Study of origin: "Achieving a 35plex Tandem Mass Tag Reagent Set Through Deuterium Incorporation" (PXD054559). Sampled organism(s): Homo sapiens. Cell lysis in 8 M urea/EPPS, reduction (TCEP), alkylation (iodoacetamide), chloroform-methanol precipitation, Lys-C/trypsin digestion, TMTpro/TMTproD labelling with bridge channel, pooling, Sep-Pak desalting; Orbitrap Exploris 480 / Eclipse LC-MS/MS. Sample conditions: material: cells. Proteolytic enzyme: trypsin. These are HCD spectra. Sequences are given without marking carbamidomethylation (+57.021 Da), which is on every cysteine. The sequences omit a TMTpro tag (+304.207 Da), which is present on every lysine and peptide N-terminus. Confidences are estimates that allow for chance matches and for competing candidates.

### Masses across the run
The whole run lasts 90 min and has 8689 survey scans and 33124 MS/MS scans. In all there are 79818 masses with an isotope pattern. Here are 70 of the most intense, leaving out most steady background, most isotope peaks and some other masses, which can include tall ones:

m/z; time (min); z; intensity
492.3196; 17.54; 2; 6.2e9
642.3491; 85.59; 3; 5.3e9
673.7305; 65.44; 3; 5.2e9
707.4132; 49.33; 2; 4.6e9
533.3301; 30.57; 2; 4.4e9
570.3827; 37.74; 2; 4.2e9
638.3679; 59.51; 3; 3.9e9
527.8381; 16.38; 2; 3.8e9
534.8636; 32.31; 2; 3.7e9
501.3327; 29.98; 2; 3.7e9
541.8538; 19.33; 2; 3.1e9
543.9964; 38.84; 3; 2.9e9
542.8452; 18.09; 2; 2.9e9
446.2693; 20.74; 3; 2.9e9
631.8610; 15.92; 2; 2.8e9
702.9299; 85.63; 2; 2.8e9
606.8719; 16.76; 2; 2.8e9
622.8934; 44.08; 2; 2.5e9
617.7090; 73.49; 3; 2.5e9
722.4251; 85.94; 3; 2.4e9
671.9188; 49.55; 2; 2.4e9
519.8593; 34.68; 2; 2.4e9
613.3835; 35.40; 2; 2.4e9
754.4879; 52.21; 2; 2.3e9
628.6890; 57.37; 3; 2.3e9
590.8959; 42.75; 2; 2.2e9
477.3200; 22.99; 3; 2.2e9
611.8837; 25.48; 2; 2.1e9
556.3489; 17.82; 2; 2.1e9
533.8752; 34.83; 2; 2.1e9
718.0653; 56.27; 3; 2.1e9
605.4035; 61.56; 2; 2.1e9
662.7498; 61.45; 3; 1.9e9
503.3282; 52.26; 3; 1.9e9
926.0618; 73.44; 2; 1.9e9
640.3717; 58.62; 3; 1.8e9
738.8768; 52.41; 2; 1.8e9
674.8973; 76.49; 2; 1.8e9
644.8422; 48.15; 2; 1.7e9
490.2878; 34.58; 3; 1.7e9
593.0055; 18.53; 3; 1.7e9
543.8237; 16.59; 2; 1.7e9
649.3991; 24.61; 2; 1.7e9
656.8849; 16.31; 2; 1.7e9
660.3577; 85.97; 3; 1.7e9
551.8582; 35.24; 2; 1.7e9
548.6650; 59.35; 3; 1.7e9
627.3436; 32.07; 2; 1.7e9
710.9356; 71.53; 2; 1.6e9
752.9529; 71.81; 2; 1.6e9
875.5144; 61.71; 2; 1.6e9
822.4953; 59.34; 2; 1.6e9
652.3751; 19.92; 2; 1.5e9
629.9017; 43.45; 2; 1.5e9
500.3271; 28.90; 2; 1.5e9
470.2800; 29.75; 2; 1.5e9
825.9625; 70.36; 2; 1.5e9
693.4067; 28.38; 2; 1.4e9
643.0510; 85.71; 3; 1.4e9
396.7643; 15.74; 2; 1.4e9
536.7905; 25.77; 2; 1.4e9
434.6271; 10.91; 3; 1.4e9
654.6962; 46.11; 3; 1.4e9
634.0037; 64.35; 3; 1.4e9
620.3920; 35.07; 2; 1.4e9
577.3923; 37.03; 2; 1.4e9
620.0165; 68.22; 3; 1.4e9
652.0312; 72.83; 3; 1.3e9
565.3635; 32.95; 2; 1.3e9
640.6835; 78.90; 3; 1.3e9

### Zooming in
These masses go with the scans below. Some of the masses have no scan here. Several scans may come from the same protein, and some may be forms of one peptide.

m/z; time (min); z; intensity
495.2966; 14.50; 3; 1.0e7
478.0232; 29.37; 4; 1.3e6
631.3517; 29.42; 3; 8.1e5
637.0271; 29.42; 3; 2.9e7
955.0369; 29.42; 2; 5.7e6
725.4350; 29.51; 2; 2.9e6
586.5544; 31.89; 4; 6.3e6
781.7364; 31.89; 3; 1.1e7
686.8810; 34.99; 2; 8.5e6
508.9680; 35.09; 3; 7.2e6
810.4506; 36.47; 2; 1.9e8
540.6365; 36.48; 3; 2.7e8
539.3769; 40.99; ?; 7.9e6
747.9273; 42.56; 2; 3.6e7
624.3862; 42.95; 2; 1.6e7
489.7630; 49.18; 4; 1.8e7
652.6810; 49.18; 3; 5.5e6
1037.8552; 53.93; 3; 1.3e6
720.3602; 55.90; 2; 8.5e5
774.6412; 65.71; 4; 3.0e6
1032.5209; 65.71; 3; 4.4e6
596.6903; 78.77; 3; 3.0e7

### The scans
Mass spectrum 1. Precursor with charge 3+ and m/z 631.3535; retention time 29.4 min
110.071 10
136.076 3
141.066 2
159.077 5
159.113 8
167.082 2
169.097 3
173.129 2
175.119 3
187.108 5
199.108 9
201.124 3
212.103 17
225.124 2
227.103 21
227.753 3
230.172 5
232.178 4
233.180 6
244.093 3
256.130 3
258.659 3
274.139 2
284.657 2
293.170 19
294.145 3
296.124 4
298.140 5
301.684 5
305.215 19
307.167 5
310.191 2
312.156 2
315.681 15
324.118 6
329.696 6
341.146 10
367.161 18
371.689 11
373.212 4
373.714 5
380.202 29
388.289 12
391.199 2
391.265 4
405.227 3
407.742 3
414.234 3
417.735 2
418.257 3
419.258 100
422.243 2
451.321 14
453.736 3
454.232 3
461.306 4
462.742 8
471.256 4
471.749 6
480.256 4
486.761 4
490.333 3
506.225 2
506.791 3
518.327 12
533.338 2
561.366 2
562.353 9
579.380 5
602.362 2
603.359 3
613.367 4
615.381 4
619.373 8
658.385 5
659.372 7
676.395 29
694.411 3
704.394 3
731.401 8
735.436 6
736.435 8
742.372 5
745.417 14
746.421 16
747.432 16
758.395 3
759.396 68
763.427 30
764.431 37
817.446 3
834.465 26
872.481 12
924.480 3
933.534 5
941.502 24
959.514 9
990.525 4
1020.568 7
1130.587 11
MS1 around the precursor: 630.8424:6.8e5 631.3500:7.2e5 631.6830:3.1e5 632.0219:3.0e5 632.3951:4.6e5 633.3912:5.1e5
Hits:
* NPNELSVSAN[Ammonia-loss]QK (75%)
* none of these (25%)
What each peak is: {"451.321": "y1", "579.380": "y2", "676.395": "y3", "747.432": "y4", "834.465": "y5", "417.735": "y5^2+", "933.534": "y6", "1020.568": "y7", "419.258": "b1", "759.396": "b4", "872.481": "b5", "959.514": "b6", "561.366": "y2-H2O", "562.353": "y2-NH3", "658.385": "y3-H2O", "659.372": "y3-NH3", "817.446": "y5-NH3", "742.372": "b4-NH3", "941.502": "b6-H2O", "391.265": "a1", "602.362": "a3", "731.401": "a4", "256.130": "int. SVS-H2O", "274.139": "int. SVS", "341.146": "int. PNE", "454.232": "int. PNEL", "305.215": "tag ion"}

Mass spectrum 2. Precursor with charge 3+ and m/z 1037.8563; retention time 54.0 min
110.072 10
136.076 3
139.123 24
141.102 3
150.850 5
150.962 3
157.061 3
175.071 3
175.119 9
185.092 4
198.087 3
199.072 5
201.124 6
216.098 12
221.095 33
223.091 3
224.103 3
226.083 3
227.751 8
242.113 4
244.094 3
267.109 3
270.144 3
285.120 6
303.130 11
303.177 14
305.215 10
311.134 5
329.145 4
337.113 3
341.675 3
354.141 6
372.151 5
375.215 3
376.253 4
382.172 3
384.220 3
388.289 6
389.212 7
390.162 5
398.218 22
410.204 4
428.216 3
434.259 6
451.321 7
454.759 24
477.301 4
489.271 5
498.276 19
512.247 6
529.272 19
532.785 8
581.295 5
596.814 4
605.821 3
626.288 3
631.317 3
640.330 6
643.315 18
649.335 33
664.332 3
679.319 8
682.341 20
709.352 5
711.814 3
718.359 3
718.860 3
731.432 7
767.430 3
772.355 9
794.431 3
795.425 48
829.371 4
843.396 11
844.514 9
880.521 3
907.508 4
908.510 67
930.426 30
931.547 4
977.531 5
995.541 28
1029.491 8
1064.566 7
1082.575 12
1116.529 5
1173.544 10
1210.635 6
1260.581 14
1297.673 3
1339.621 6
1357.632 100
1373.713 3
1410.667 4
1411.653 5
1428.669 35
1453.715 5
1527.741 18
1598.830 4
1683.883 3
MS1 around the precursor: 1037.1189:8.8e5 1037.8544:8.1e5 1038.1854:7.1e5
Hits:
* EM[Oxidation]TLLSSQSSSLVAPSGSVSAENPEQR (99%)
What each peak is: {"175.119": "y1", "303.177": "y2", "529.272": "y4", "643.315": "y5", "772.355": "y6", "843.396": "y7", "930.426": "y8", "1029.491": "y9", "1116.529": "y10", "1173.544": "y11", "1260.581": "y12", "1357.632": "y13", "679.319": "y13^2+", "1428.669": "y14", "1527.741": "y15", "434.259": "b1", "581.295": "b2", "682.341": "b3", "795.425": "b4", "908.510": "b5", "995.541": "b6", "1082.575": "b7", "1210.635": "b8", "1297.673": "b9", "1683.883": "b13", "512.247": "y4-NH3", "626.288": "y5-NH3", "1339.621": "y13-H2O", "1410.667": "y14-H2O", "1411.653": "y14-NH3", "664.332": "b3-H2O", "844.514": "b5-CH4SO", "931.547": "b6-CH4SO", "977.531": "b6-H2O", "1064.566": "b7-H2O", "1453.715": "b11-H2O", "767.430": "a4", "157.061": "int. SS-H2O", "175.071": "int. SS", "185.092": "int. PS", "198.087": "int. SQ-H2O", "201.124": "int. LS", "216.098": "int. SQ", "224.103": "int. PSG-H2O", "226.083": "int. EN-H2O", "242.113": "int. PSG", "244.094": "int. EN", "285.120": "int. SSQ-H2O", "303.130": "int. SSQ", "329.145": "int. PSGS", "390.162": "int. SSQS", "428.216": "int. PSGSV", "305.215": "tag ion"}

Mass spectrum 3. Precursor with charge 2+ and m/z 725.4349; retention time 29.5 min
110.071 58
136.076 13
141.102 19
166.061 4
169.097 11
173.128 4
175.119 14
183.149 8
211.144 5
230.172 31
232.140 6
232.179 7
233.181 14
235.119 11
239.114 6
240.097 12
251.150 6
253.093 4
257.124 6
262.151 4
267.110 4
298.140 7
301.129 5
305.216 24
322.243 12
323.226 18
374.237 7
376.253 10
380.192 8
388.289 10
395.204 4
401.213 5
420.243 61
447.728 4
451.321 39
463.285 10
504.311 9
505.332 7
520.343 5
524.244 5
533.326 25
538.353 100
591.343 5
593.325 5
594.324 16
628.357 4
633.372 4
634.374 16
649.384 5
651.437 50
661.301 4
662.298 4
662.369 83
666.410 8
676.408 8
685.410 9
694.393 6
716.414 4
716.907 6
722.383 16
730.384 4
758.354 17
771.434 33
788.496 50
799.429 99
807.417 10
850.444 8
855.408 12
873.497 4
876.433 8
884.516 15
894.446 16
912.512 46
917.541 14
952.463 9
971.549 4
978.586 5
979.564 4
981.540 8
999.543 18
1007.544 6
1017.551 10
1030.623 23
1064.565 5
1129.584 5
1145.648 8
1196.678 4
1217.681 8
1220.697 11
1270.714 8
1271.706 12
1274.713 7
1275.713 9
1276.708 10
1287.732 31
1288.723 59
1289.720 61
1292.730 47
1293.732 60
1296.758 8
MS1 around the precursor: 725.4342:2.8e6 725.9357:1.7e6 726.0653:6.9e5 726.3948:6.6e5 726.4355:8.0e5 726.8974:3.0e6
Hits:
* DLEHLSK (99%)
What each peak is: {"451.321": "y1", "538.353": "y2", "651.437": "y3", "788.496": "y4", "917.541": "y5", "1030.623": "y6", "420.243": "b1", "533.326": "b2", "662.369": "b3", "799.429": "b4", "912.512": "b5", "999.543": "b6", "520.343": "y2-H2O", "981.540": "b6-H2O", "505.332": "a2", "634.374": "a3", "771.434": "a4", "884.516": "a5", "971.549": "a6", "239.114": "int. EH-CO", "251.150": "int. HL", "267.110": "int. EH", "380.192": "int. LEH", "110.071": "immonium H", "305.216": "tag ion"}

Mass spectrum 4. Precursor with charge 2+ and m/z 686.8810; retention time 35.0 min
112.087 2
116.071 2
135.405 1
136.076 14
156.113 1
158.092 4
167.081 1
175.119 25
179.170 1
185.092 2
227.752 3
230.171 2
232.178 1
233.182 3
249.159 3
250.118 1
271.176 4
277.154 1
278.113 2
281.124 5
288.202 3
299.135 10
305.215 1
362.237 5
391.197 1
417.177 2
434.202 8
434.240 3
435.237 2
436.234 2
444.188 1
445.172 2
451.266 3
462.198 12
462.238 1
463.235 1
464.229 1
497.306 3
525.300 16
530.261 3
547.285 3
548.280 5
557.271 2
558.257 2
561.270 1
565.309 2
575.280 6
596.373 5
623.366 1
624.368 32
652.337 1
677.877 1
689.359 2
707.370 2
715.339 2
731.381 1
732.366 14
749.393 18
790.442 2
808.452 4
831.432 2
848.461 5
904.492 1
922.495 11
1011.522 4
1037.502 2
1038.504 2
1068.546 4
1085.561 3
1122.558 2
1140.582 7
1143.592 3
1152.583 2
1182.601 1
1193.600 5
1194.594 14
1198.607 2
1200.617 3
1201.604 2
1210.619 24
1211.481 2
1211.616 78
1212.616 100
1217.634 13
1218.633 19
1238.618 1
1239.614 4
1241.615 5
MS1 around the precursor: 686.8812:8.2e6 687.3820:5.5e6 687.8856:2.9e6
Hits:
* GYVPSNYIR (99%)
What each peak is: {"175.119": "y1", "288.202": "y2", "451.266": "y3", "565.309": "y4", "652.337": "y5", "749.393": "y6", "848.461": "y7", "1011.522": "y8", "362.237": "b1", "525.300": "b2", "624.368": "b3", "808.452": "b5", "922.495": "b6", "1085.561": "b7", "158.092": "y1-NH3", "271.176": "y2-NH3", "434.240": "y3-NH3", "548.280": "y4-NH3", "731.381": "y6-H2O", "732.366": "y6-NH3", "831.432": "y7-NH3", "790.442": "b5-H2O", "904.492": "b6-H2O", "497.306": "a2", "596.373": "a3", "677.877": "prec-H2O^2+", "281.124": "int. PSN-H2O", "299.135": "int. PSN", "391.197": "int. NYI", "462.198": "int. PSNY", "575.280": "int. PSNYI", "112.087": "immonium R-NH3", "136.076": "immonium Y", "305.215": "tag ion"}

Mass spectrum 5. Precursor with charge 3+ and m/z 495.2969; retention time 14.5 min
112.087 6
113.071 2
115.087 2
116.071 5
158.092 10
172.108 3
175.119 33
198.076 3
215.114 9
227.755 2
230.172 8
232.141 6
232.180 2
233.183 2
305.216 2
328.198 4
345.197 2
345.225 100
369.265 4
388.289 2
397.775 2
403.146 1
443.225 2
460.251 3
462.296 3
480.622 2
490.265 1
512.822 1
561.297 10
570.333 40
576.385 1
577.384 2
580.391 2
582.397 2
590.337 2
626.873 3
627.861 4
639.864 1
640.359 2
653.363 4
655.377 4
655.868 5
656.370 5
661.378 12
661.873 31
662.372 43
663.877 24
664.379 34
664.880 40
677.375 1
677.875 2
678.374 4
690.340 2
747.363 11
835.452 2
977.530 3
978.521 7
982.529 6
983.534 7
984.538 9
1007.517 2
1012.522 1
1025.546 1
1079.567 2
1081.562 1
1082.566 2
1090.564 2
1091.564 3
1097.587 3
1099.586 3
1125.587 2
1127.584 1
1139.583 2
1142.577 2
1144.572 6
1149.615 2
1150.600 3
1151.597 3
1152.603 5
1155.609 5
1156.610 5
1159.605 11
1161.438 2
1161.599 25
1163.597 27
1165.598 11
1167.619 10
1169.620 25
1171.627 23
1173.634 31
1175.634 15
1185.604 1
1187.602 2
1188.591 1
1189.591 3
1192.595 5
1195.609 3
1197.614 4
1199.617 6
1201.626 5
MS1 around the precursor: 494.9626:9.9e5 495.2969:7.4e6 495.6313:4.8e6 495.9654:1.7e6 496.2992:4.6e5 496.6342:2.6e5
Hits:
* KGETDIGR (99%)
What each peak is: {"175.119": "y1", "232.141": "y2", "345.225": "y3", "460.251": "y4", "561.297": "y5", "690.340": "y6", "747.363": "y7", "369.265": "b1^2+", "397.775": "b2^2+", "462.296": "b3^2+", "512.822": "b4^2+", "570.333": "b5^2+", "626.873": "b6^2+", "655.377": "b7^2+", "158.092": "y1-NH3", "215.114": "y2-NH3", "328.198": "y3-NH3", "443.225": "y4-NH3", "403.146": "int. GETD", "112.087": "immonium R-NH3", "305.216": "tag ion"}

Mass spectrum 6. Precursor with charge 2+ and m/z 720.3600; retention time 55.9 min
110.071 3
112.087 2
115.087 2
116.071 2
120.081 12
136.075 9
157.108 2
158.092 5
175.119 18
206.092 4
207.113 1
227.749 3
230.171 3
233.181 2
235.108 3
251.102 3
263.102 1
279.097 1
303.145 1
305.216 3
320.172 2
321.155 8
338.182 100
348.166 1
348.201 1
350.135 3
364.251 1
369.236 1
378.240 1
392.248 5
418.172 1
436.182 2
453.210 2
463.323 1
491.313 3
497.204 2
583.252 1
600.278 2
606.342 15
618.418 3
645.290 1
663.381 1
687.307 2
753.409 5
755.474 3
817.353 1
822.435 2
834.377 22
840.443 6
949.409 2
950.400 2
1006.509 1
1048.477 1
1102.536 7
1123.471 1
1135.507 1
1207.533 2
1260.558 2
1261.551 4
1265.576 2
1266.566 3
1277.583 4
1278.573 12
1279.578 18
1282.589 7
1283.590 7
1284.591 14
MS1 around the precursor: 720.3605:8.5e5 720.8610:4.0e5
Hits:
* SVDFSFDYR (99%)
What each peak is: {"175.119": "y1", "338.182": "y2", "453.210": "y3", "600.278": "y4", "687.307": "y5", "834.377": "y6", "949.409": "y7", "1048.477": "y8", "392.248": "b1", "491.313": "b2", "606.342": "b3", "753.409": "b4", "840.443": "b5", "1102.536": "b7", "157.108": "y1-H2O", "158.092": "y1-NH3", "320.172": "y2-H2O", "321.155": "y2-NH3", "436.182": "y3-NH3", "583.252": "y4-NH3", "817.353": "y6-NH3", "822.435": "b5-H2O", "364.251": "a1", "463.323": "a2", "207.113": "int. FS-CO", "235.108": "int. FS", "251.102": "int. DY-CO", "263.102": "int. DF", "279.097": "int. DY", "350.135": "int. DFS", "497.204": "int. DFSF", "112.087": "immonium R-NH3", "120.081": "immonium F", "136.075": "immonium Y", "305.216": "tag ion"}

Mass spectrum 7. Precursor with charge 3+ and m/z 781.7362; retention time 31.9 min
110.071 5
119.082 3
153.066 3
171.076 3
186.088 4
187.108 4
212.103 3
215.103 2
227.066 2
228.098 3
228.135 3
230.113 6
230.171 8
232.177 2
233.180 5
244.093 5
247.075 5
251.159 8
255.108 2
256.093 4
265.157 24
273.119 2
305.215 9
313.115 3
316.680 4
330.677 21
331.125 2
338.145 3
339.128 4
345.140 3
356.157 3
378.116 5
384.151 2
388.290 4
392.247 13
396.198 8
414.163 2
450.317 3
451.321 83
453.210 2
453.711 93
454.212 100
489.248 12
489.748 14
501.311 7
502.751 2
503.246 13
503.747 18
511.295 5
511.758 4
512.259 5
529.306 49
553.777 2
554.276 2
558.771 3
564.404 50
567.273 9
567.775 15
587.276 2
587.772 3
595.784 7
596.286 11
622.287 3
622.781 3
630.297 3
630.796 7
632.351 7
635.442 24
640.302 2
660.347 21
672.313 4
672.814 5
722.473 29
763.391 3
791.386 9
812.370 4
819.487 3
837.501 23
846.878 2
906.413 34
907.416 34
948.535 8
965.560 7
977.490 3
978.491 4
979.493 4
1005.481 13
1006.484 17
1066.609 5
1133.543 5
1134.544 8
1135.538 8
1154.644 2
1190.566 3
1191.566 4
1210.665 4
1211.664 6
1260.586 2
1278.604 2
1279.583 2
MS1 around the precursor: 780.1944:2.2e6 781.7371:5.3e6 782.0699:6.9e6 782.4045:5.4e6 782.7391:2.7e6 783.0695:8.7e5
Hits:
* SHMMDVQGSTQDSAIK (99%)
What each peak is: {"451.321": "y1", "564.404": "y2", "635.442": "y3", "722.473": "y4", "837.501": "y5", "965.560": "y6", "1066.609": "y7", "1210.665": "y9", "392.247": "b1", "529.306": "b2", "265.157": "b2^2+", "660.347": "b3", "330.677": "b3^2+", "791.386": "b4", "396.198": "b4^2+", "906.413": "b5", "453.711": "b5^2+", "1005.481": "b6", "503.246": "b6^2+", "1133.543": "b7", "567.273": "b7^2+", "1190.566": "b8", "595.784": "b8^2+", "819.487": "y5-H2O", "948.535": "y6-NH3", "511.295": "b2-H2O", "587.276": "b8-NH3^2+", "630.297": "b9-H2O^2+", "501.311": "a2", "632.351": "a3", "763.391": "a4", "977.490": "a6", "186.088": "int. QG", "187.108": "int. DV-CO", "212.103": "int. TQ-H2O", "215.103": "int. DV", "228.135": "int. VQ", "230.113": "int. TQ", "244.093": "int. QD", "247.075": "int. MD", "255.108": "int. QGS-H2O", "273.119": "int. QGS", "313.115": "int. QDS-H2O", "331.125": "int. QDS", "345.140": "int. TQD", "378.116": "int. MMD", "110.071": "immonium H", "305.215": "tag ion", "454.212": "b5^2+ isotope", "587.772": "b8-NH3^2+ isotope", "907.416": "b5 isotope", "1006.484": "b6 isotope", "1191.566": "b8 isotope"}

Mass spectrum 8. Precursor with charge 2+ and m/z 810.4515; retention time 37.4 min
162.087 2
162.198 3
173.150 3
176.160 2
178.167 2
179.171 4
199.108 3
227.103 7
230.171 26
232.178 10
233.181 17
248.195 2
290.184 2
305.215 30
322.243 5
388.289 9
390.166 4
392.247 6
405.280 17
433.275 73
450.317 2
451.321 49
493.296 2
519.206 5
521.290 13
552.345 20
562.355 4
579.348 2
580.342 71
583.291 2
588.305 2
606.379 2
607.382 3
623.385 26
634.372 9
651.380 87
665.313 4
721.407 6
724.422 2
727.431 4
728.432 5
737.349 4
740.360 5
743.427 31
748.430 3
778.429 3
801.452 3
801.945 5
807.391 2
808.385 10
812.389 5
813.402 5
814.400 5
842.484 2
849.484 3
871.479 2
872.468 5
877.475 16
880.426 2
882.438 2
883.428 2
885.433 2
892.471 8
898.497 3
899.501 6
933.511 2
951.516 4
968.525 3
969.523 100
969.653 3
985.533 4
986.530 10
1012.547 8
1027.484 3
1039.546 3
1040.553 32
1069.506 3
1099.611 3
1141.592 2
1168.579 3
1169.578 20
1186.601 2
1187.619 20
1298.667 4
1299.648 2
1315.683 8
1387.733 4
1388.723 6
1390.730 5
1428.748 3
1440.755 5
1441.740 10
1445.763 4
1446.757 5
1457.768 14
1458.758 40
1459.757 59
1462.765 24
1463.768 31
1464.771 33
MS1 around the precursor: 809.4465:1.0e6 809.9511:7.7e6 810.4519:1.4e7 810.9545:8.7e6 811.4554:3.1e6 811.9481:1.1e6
Hits:
* QFAPEYEK (99%)
What each peak is: {"451.321": "y1", "743.427": "y3", "872.468": "y4", "969.523": "y5", "1187.619": "y7", "433.275": "b1", "580.342": "b2", "651.380": "b3", "748.430": "b4", "877.475": "b5", "1169.578": "b7", "562.355": "y2-H2O", "951.516": "y5-H2O", "405.280": "a1", "552.345": "a2", "623.385": "a3", "849.484": "a5", "1141.592": "a7", "801.452": "prec-H2O^2+", "801.945": "prec-NH3^2+", "199.108": "int. PE-CO", "227.103": "int. PE", "390.166": "int. PEY", "519.206": "int. PEYE", "305.215": "tag ion"}

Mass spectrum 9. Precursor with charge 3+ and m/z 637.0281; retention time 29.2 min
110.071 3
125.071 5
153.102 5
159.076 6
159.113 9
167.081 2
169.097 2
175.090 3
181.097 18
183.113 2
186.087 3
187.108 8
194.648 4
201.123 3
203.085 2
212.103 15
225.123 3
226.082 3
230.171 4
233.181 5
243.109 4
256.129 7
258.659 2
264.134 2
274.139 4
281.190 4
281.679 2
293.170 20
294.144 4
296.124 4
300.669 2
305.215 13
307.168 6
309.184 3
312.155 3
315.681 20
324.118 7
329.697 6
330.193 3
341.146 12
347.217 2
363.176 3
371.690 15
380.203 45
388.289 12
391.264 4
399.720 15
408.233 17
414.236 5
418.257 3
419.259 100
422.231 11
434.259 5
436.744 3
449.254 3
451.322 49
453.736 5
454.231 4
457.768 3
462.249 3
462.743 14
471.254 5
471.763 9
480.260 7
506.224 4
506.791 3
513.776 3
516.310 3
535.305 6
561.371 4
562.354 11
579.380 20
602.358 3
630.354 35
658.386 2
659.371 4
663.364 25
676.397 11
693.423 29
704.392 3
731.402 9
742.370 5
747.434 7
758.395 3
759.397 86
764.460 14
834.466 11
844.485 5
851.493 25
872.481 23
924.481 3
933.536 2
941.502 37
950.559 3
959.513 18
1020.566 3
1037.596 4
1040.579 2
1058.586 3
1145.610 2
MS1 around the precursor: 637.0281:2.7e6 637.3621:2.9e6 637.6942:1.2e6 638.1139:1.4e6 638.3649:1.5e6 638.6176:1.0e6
Hits:
* NPNELSVSANQK (99%)
What each peak is: {"451.322": "y1", "579.380": "y2", "693.423": "y3", "347.217": "y3^2+", "764.460": "y4", "851.493": "y5", "950.559": "y6", "1037.596": "y7", "419.259": "b1", "516.310": "b2", "630.354": "b3", "759.397": "b4", "872.481": "b5", "959.513": "b6", "1058.586": "b7", "1145.610": "b8", "561.371": "y2-H2O", "562.354": "y2-NH3", "281.679": "y2-NH3^2+", "676.397": "y3-NH3", "747.434": "y4-NH3", "834.466": "y5-NH3", "933.536": "y6-NH3", "1020.566": "y7-NH3", "742.370": "b4-NH3", "941.502": "b6-H2O", "1040.579": "b7-H2O", "391.264": "a1", "602.358": "a3", "731.402": "a4", "844.485": "a5", "159.076": "int. SA", "159.113": "int. SV-CO", "169.097": "int. SV-H2O", "183.113": "int. LS-H2O", "186.087": "int. AN", "187.108": "int. SV", "201.123": "int. LS", "212.103": "int. PN", "243.109": "int. NQ", "256.129": "int. SVS-H2O", "274.139": "int. SVS", "341.146": "int. PNE", "454.231": "int. PNEL", "305.215": "tag ion"}

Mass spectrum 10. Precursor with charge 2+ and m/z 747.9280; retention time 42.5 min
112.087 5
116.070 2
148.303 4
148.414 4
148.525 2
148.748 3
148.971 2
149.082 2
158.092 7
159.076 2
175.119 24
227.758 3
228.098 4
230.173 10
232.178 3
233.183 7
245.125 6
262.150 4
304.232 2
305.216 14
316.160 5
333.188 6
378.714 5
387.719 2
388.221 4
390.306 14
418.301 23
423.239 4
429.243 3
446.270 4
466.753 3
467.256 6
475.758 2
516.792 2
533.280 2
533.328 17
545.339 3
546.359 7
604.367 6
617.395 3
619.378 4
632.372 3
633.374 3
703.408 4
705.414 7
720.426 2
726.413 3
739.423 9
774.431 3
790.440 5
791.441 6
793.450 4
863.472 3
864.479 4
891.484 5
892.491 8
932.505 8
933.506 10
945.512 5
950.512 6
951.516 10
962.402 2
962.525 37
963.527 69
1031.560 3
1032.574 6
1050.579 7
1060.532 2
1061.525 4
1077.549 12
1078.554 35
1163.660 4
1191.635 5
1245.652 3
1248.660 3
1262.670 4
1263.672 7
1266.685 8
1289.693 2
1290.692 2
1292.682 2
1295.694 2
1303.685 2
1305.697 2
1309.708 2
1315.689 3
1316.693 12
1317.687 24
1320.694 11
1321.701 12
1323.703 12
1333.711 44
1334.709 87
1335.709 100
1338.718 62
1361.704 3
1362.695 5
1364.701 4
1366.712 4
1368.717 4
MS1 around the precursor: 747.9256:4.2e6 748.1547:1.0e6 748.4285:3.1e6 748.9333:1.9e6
Hits:
* IDATSASVLASR (99%)
What each peak is: {"175.119": "y1", "262.150": "y2", "333.188": "y3", "446.270": "y4", "545.339": "y5", "632.372": "y6", "703.408": "y7", "790.440": "y8", "891.484": "y9", "962.525": "y10", "1077.549": "y11", "418.301": "b1", "533.328": "b2", "604.367": "b3", "705.414": "b4", "863.472": "b6", "950.512": "b7", "158.092": "y1-NH3", "245.125": "y2-NH3", "316.160": "y3-NH3", "429.243": "y4-NH3", "1060.532": "y11-NH3", "774.431": "b5-H2O", "932.505": "b7-H2O", "1031.560": "b8-H2O", "390.306": "a1", "112.087": "immonium R-NH3", "305.216": "tag ion"}

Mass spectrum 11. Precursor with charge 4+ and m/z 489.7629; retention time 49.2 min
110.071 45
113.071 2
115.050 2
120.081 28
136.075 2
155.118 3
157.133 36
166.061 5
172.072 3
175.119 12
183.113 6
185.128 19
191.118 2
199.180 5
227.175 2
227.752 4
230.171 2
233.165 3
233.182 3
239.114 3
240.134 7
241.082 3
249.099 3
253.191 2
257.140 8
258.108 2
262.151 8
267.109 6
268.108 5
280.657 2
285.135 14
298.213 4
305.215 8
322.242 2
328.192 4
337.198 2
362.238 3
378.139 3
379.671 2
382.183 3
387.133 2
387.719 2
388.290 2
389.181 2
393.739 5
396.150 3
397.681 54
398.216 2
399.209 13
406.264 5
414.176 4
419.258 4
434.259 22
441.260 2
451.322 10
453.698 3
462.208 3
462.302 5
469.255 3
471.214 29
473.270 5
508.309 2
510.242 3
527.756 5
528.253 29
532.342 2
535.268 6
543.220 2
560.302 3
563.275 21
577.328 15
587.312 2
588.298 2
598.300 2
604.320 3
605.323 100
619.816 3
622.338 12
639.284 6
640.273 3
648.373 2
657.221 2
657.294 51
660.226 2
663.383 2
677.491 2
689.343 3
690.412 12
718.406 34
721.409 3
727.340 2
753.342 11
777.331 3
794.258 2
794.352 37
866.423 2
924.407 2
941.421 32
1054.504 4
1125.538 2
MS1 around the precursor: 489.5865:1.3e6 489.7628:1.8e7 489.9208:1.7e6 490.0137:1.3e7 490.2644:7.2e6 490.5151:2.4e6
Hits:
* EGNLIAIFHEEHSR (99%)
What each peak is: {"175.119": "y1", "262.151": "y2", "399.209": "y3", "528.253": "y4", "657.294": "y5", "794.352": "y6", "397.681": "y6^2+", "941.421": "y7", "471.214": "y7^2+", "1054.504": "y8", "527.756": "y8^2+", "1125.538": "y9", "563.275": "y9^2+", "619.816": "y10^2+", "434.259": "b1", "605.323": "b3", "718.406": "b4", "382.183": "y3-NH3", "510.242": "y4-H2O", "639.284": "y5-H2O", "640.273": "y5-NH3", "777.331": "y6-NH3", "462.208": "y7-H2O^2+", "473.270": "b2-H2O", "587.312": "b3-H2O", "588.298": "b3-NH3", "406.264": "a1", "577.328": "a3", "690.412": "a4", "157.133": "int. IA-CO", "172.072": "int. GN", "185.128": "int. IA", "199.180": "int. LI-CO", "227.175": "int. LI", "239.114": "int. HE-CO", "249.099": "int. HE-H2O", "257.140": "int. FH-CO", "267.109": "int. HE", "285.135": "int. FH", "298.213": "int. LIA", "378.139": "int. HEE-H2O", "396.150": "int. HEE", "398.216": "int. IFH", "414.176": "int. FHE", "469.255": "int. AIFH", "543.220": "int. FHEE", "110.071": "immonium H", "120.081": "immonium F", "305.215": "tag ion"}

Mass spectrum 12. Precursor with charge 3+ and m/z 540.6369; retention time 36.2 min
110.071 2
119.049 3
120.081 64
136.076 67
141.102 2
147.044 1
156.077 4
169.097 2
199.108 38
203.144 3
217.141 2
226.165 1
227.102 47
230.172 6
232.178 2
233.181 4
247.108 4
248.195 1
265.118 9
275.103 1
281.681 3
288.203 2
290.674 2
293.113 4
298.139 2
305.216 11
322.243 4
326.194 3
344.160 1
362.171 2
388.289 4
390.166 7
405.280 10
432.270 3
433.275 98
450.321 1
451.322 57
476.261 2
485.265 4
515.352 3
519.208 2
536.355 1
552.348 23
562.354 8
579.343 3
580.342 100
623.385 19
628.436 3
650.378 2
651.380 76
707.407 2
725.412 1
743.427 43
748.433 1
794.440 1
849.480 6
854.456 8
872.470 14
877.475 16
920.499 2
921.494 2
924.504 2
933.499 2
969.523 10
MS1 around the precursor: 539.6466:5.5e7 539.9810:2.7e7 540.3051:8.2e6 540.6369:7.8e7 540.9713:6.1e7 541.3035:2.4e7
Same neutral mass as scan 8, at another charge. The peaks in common include scan 8's b2, b3, b4, b5, y1, y3, y4 and y5.
Hits:
* QFAPEYEK (99%)
What each peak is: {"451.322": "y1", "226.165": "y1^2+", "743.427": "y3", "872.470": "y4", "969.523": "y5", "485.265": "y5^2+", "433.275": "b1", "580.342": "b2", "651.380": "b3", "748.433": "b4", "877.475": "b5", "562.354": "y2-H2O", "281.681": "y2-H2O^2+", "725.412": "y3-H2O", "854.456": "y4-H2O", "476.261": "y5-H2O^2+", "405.280": "a1", "552.348": "a2", "623.385": "a3", "849.480": "a5", "141.102": "int. AP-CO", "169.097": "int. AP", "199.108": "int. PE-CO", "227.102": "int. PE", "265.118": "int. EY-CO", "275.103": "int. EY-H2O", "293.113": "int. EY", "298.139": "int. APE", "390.166": "int. PEY", "519.208": "int. PEYE", "120.081": "immonium F", "136.076": "immonium Y", "305.216": "tag ion"}

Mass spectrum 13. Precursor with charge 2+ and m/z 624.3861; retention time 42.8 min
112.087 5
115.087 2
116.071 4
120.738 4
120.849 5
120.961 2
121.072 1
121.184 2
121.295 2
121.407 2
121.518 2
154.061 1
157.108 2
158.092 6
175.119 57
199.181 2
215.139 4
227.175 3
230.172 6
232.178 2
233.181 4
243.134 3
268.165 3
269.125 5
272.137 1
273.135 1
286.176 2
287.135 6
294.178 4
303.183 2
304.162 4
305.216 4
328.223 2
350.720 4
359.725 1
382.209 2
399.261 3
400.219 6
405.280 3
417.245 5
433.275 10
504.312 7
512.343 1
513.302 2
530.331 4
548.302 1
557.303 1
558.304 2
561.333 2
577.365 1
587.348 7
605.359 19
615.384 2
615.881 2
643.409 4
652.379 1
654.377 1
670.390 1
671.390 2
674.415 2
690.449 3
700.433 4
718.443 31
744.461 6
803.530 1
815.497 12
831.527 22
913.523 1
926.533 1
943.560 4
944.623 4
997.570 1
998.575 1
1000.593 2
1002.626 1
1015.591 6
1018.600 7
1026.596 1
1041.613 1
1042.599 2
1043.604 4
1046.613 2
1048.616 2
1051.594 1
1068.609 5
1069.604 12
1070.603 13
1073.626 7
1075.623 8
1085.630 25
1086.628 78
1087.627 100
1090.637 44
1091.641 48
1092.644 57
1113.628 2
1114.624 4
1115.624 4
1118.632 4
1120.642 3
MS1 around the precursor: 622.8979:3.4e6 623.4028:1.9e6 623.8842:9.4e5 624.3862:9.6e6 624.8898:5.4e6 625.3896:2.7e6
Hits:
* QATLLLER (99%)
What each peak is: {"175.119": "y1", "304.162": "y2", "417.245": "y3", "530.331": "y4", "643.409": "y5", "744.461": "y6", "815.497": "y7", "433.275": "b1", "504.312": "b2", "605.359": "b3", "718.443": "b4", "831.527": "b5", "157.108": "y1-H2O", "158.092": "y1-NH3", "287.135": "y2-NH3", "400.219": "y3-NH3", "513.302": "y4-NH3", "587.348": "b3-H2O", "700.433": "b4-H2O", "405.280": "a1", "577.365": "a3", "690.449": "a4", "803.530": "a5", "615.384": "prec-H2O^2+", "268.165": "int. ATL-H2O", "286.176": "int. ATL", "328.223": "int. TLL", "399.261": "int. ATLL", "112.087": "immonium R-NH3", "305.216": "tag ion", "615.881": "prec-H2O^2+ isotope"}

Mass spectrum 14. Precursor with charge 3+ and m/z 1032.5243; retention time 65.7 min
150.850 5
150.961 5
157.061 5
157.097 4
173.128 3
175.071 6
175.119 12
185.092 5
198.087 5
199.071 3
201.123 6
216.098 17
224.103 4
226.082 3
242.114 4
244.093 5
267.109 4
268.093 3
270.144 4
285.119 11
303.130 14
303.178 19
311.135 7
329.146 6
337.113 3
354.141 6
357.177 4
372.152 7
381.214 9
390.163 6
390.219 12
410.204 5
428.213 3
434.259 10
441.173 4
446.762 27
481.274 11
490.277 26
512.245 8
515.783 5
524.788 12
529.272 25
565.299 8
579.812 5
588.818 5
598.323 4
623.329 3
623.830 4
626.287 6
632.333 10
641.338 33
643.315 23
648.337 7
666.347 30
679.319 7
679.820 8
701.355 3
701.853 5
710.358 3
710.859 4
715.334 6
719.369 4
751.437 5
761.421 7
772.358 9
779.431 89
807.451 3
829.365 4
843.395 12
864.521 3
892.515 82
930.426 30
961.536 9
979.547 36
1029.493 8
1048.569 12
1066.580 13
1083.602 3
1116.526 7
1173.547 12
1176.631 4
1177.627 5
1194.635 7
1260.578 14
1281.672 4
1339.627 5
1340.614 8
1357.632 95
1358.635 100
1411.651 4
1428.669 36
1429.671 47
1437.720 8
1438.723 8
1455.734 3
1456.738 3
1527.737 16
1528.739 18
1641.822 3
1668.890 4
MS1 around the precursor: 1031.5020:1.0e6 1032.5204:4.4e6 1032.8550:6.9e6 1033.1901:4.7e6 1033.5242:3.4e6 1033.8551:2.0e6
Against scan 2, this peptide measures about 16.00 Da lighter. The peaks in common include scan 2's y9, y10, y11, y12, y13, y13^2+, y14 and y15. Moved by the same mass: that scan's b2 to 565.299, b3 to 666.347, b4 to 779.431, b5 to 892.515, b6 to 979.547.
Hits:
* EMTLLSSQSSSLVAPSGSVSAENPEQR (99%)
What each peak is: {"175.119": "y1", "303.178": "y2", "529.272": "y4", "643.315": "y5", "772.358": "y6", "843.395": "y7", "930.426": "y8", "1029.493": "y9", "1116.526": "y10", "1173.547": "y11", "1260.578": "y12", "1357.632": "y13", "679.319": "y13^2+", "1428.669": "y14", "1527.737": "y15", "434.259": "b1", "565.299": "b2", "666.347": "b3", "779.431": "b4", "892.515": "b5", "979.547": "b6", "1066.580": "b7", "1194.635": "b8", "1281.672": "b9", "1455.734": "b11", "512.245": "y4-NH3", "626.287": "y5-NH3", "1339.627": "y13-H2O", "1340.614": "y13-NH3", "1411.651": "y14-NH3", "648.337": "b3-H2O", "761.421": "b4-H2O", "961.536": "b6-H2O", "1048.569": "b7-H2O", "1176.631": "b8-H2O", "1437.720": "b11-H2O", "751.437": "a4", "864.521": "a5", "157.061": "int. SS-H2O", "157.097": "int. PS-CO", "173.128": "int. LS-CO", "175.071": "int. SS", "185.092": "int. PS", "198.087": "int. SQ-H2O", "201.123": "int. LS", "216.098": "int. SQ", "224.103": "int. PSG-H2O", "226.082": "int. EN-H2O", "242.114": "int. PSG", "244.093": "int. EN", "285.119": "int. SSQ-H2O", "303.130": "int. SSQ", "329.146": "int. PSGS", "390.163": "int. SSQS", "428.213": "int. PSGSV", "679.820": "y13^2+ isotope", "1177.627": "b8-H2O isotope", "1358.635": "y13 isotope", "1429.671": "y14 isotope", "1438.723": "b11-H2O isotope", "1456.738": "b11 isotope", "1528.739": "y15 isotope"}

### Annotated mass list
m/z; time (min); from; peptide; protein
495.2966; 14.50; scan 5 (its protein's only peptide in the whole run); KGETDIGR; NFATC4 (or a close relative) (rests on one peptide)
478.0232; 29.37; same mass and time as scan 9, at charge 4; NPNELSVSANQK; DNMBP
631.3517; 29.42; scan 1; NPNELSVSAN[Ammonia-loss]QK (uncertain); DNMBP, if the peptide is right
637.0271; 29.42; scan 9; NPNELSVSANQK; DNMBP
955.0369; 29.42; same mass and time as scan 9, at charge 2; NPNELSVSANQK; DNMBP
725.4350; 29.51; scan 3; DLEHLSK; PDIA4
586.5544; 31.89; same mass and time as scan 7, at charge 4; SHMMDVQGSTQDSAIK; PDIA4
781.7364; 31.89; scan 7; SHMMDVQGSTQDSAIK; PDIA4
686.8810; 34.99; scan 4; GYVPSNYIR; DNMBP
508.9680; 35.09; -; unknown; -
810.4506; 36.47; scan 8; QFAPEYEK; PDIA4
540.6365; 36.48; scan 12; QFAPEYEK; PDIA4
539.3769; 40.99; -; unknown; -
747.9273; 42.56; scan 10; IDATSASVLASR; PDIA4
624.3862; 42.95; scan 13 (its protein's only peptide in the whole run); QATLLLER; GSDME (rests on one peptide)
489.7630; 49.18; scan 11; EGNLIAIFHEEHSR; DNMBP
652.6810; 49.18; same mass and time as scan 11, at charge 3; EGNLIAIFHEEHSR; DNMBP
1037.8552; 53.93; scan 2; EM[Oxidation]TLLSSQSSSLVAPSGSVSAENPEQR; DNMBP
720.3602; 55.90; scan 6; SVDFSFDYR; PDIA4
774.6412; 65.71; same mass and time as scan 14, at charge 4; EMTLLSSQSSSLVAPSGSVSAENPEQR; DNMBP
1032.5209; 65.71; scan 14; EMTLLSSQSSSLVAPSGSVSAENPEQR; DNMBP
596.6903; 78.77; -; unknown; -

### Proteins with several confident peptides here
- Scans 2, 4, 9, 11 and 14: 4 peptides of Dynamin-binding protein (DNMBP, Q6XZF7). These scans cover residues 754-780, 1214-1227, 1528-1539 and 1564-1572 of its 1577 residues. Scan 1 may belong here too.
- Scans 3, 6, 7, 8, 10 and 12: 5 peptides of Protein disulfide-isomerase A4 (PDIA4, P13667). These scans cover residues 96-103, 120-131, 371-386, 420-428 and 623-629 of its 645 residues.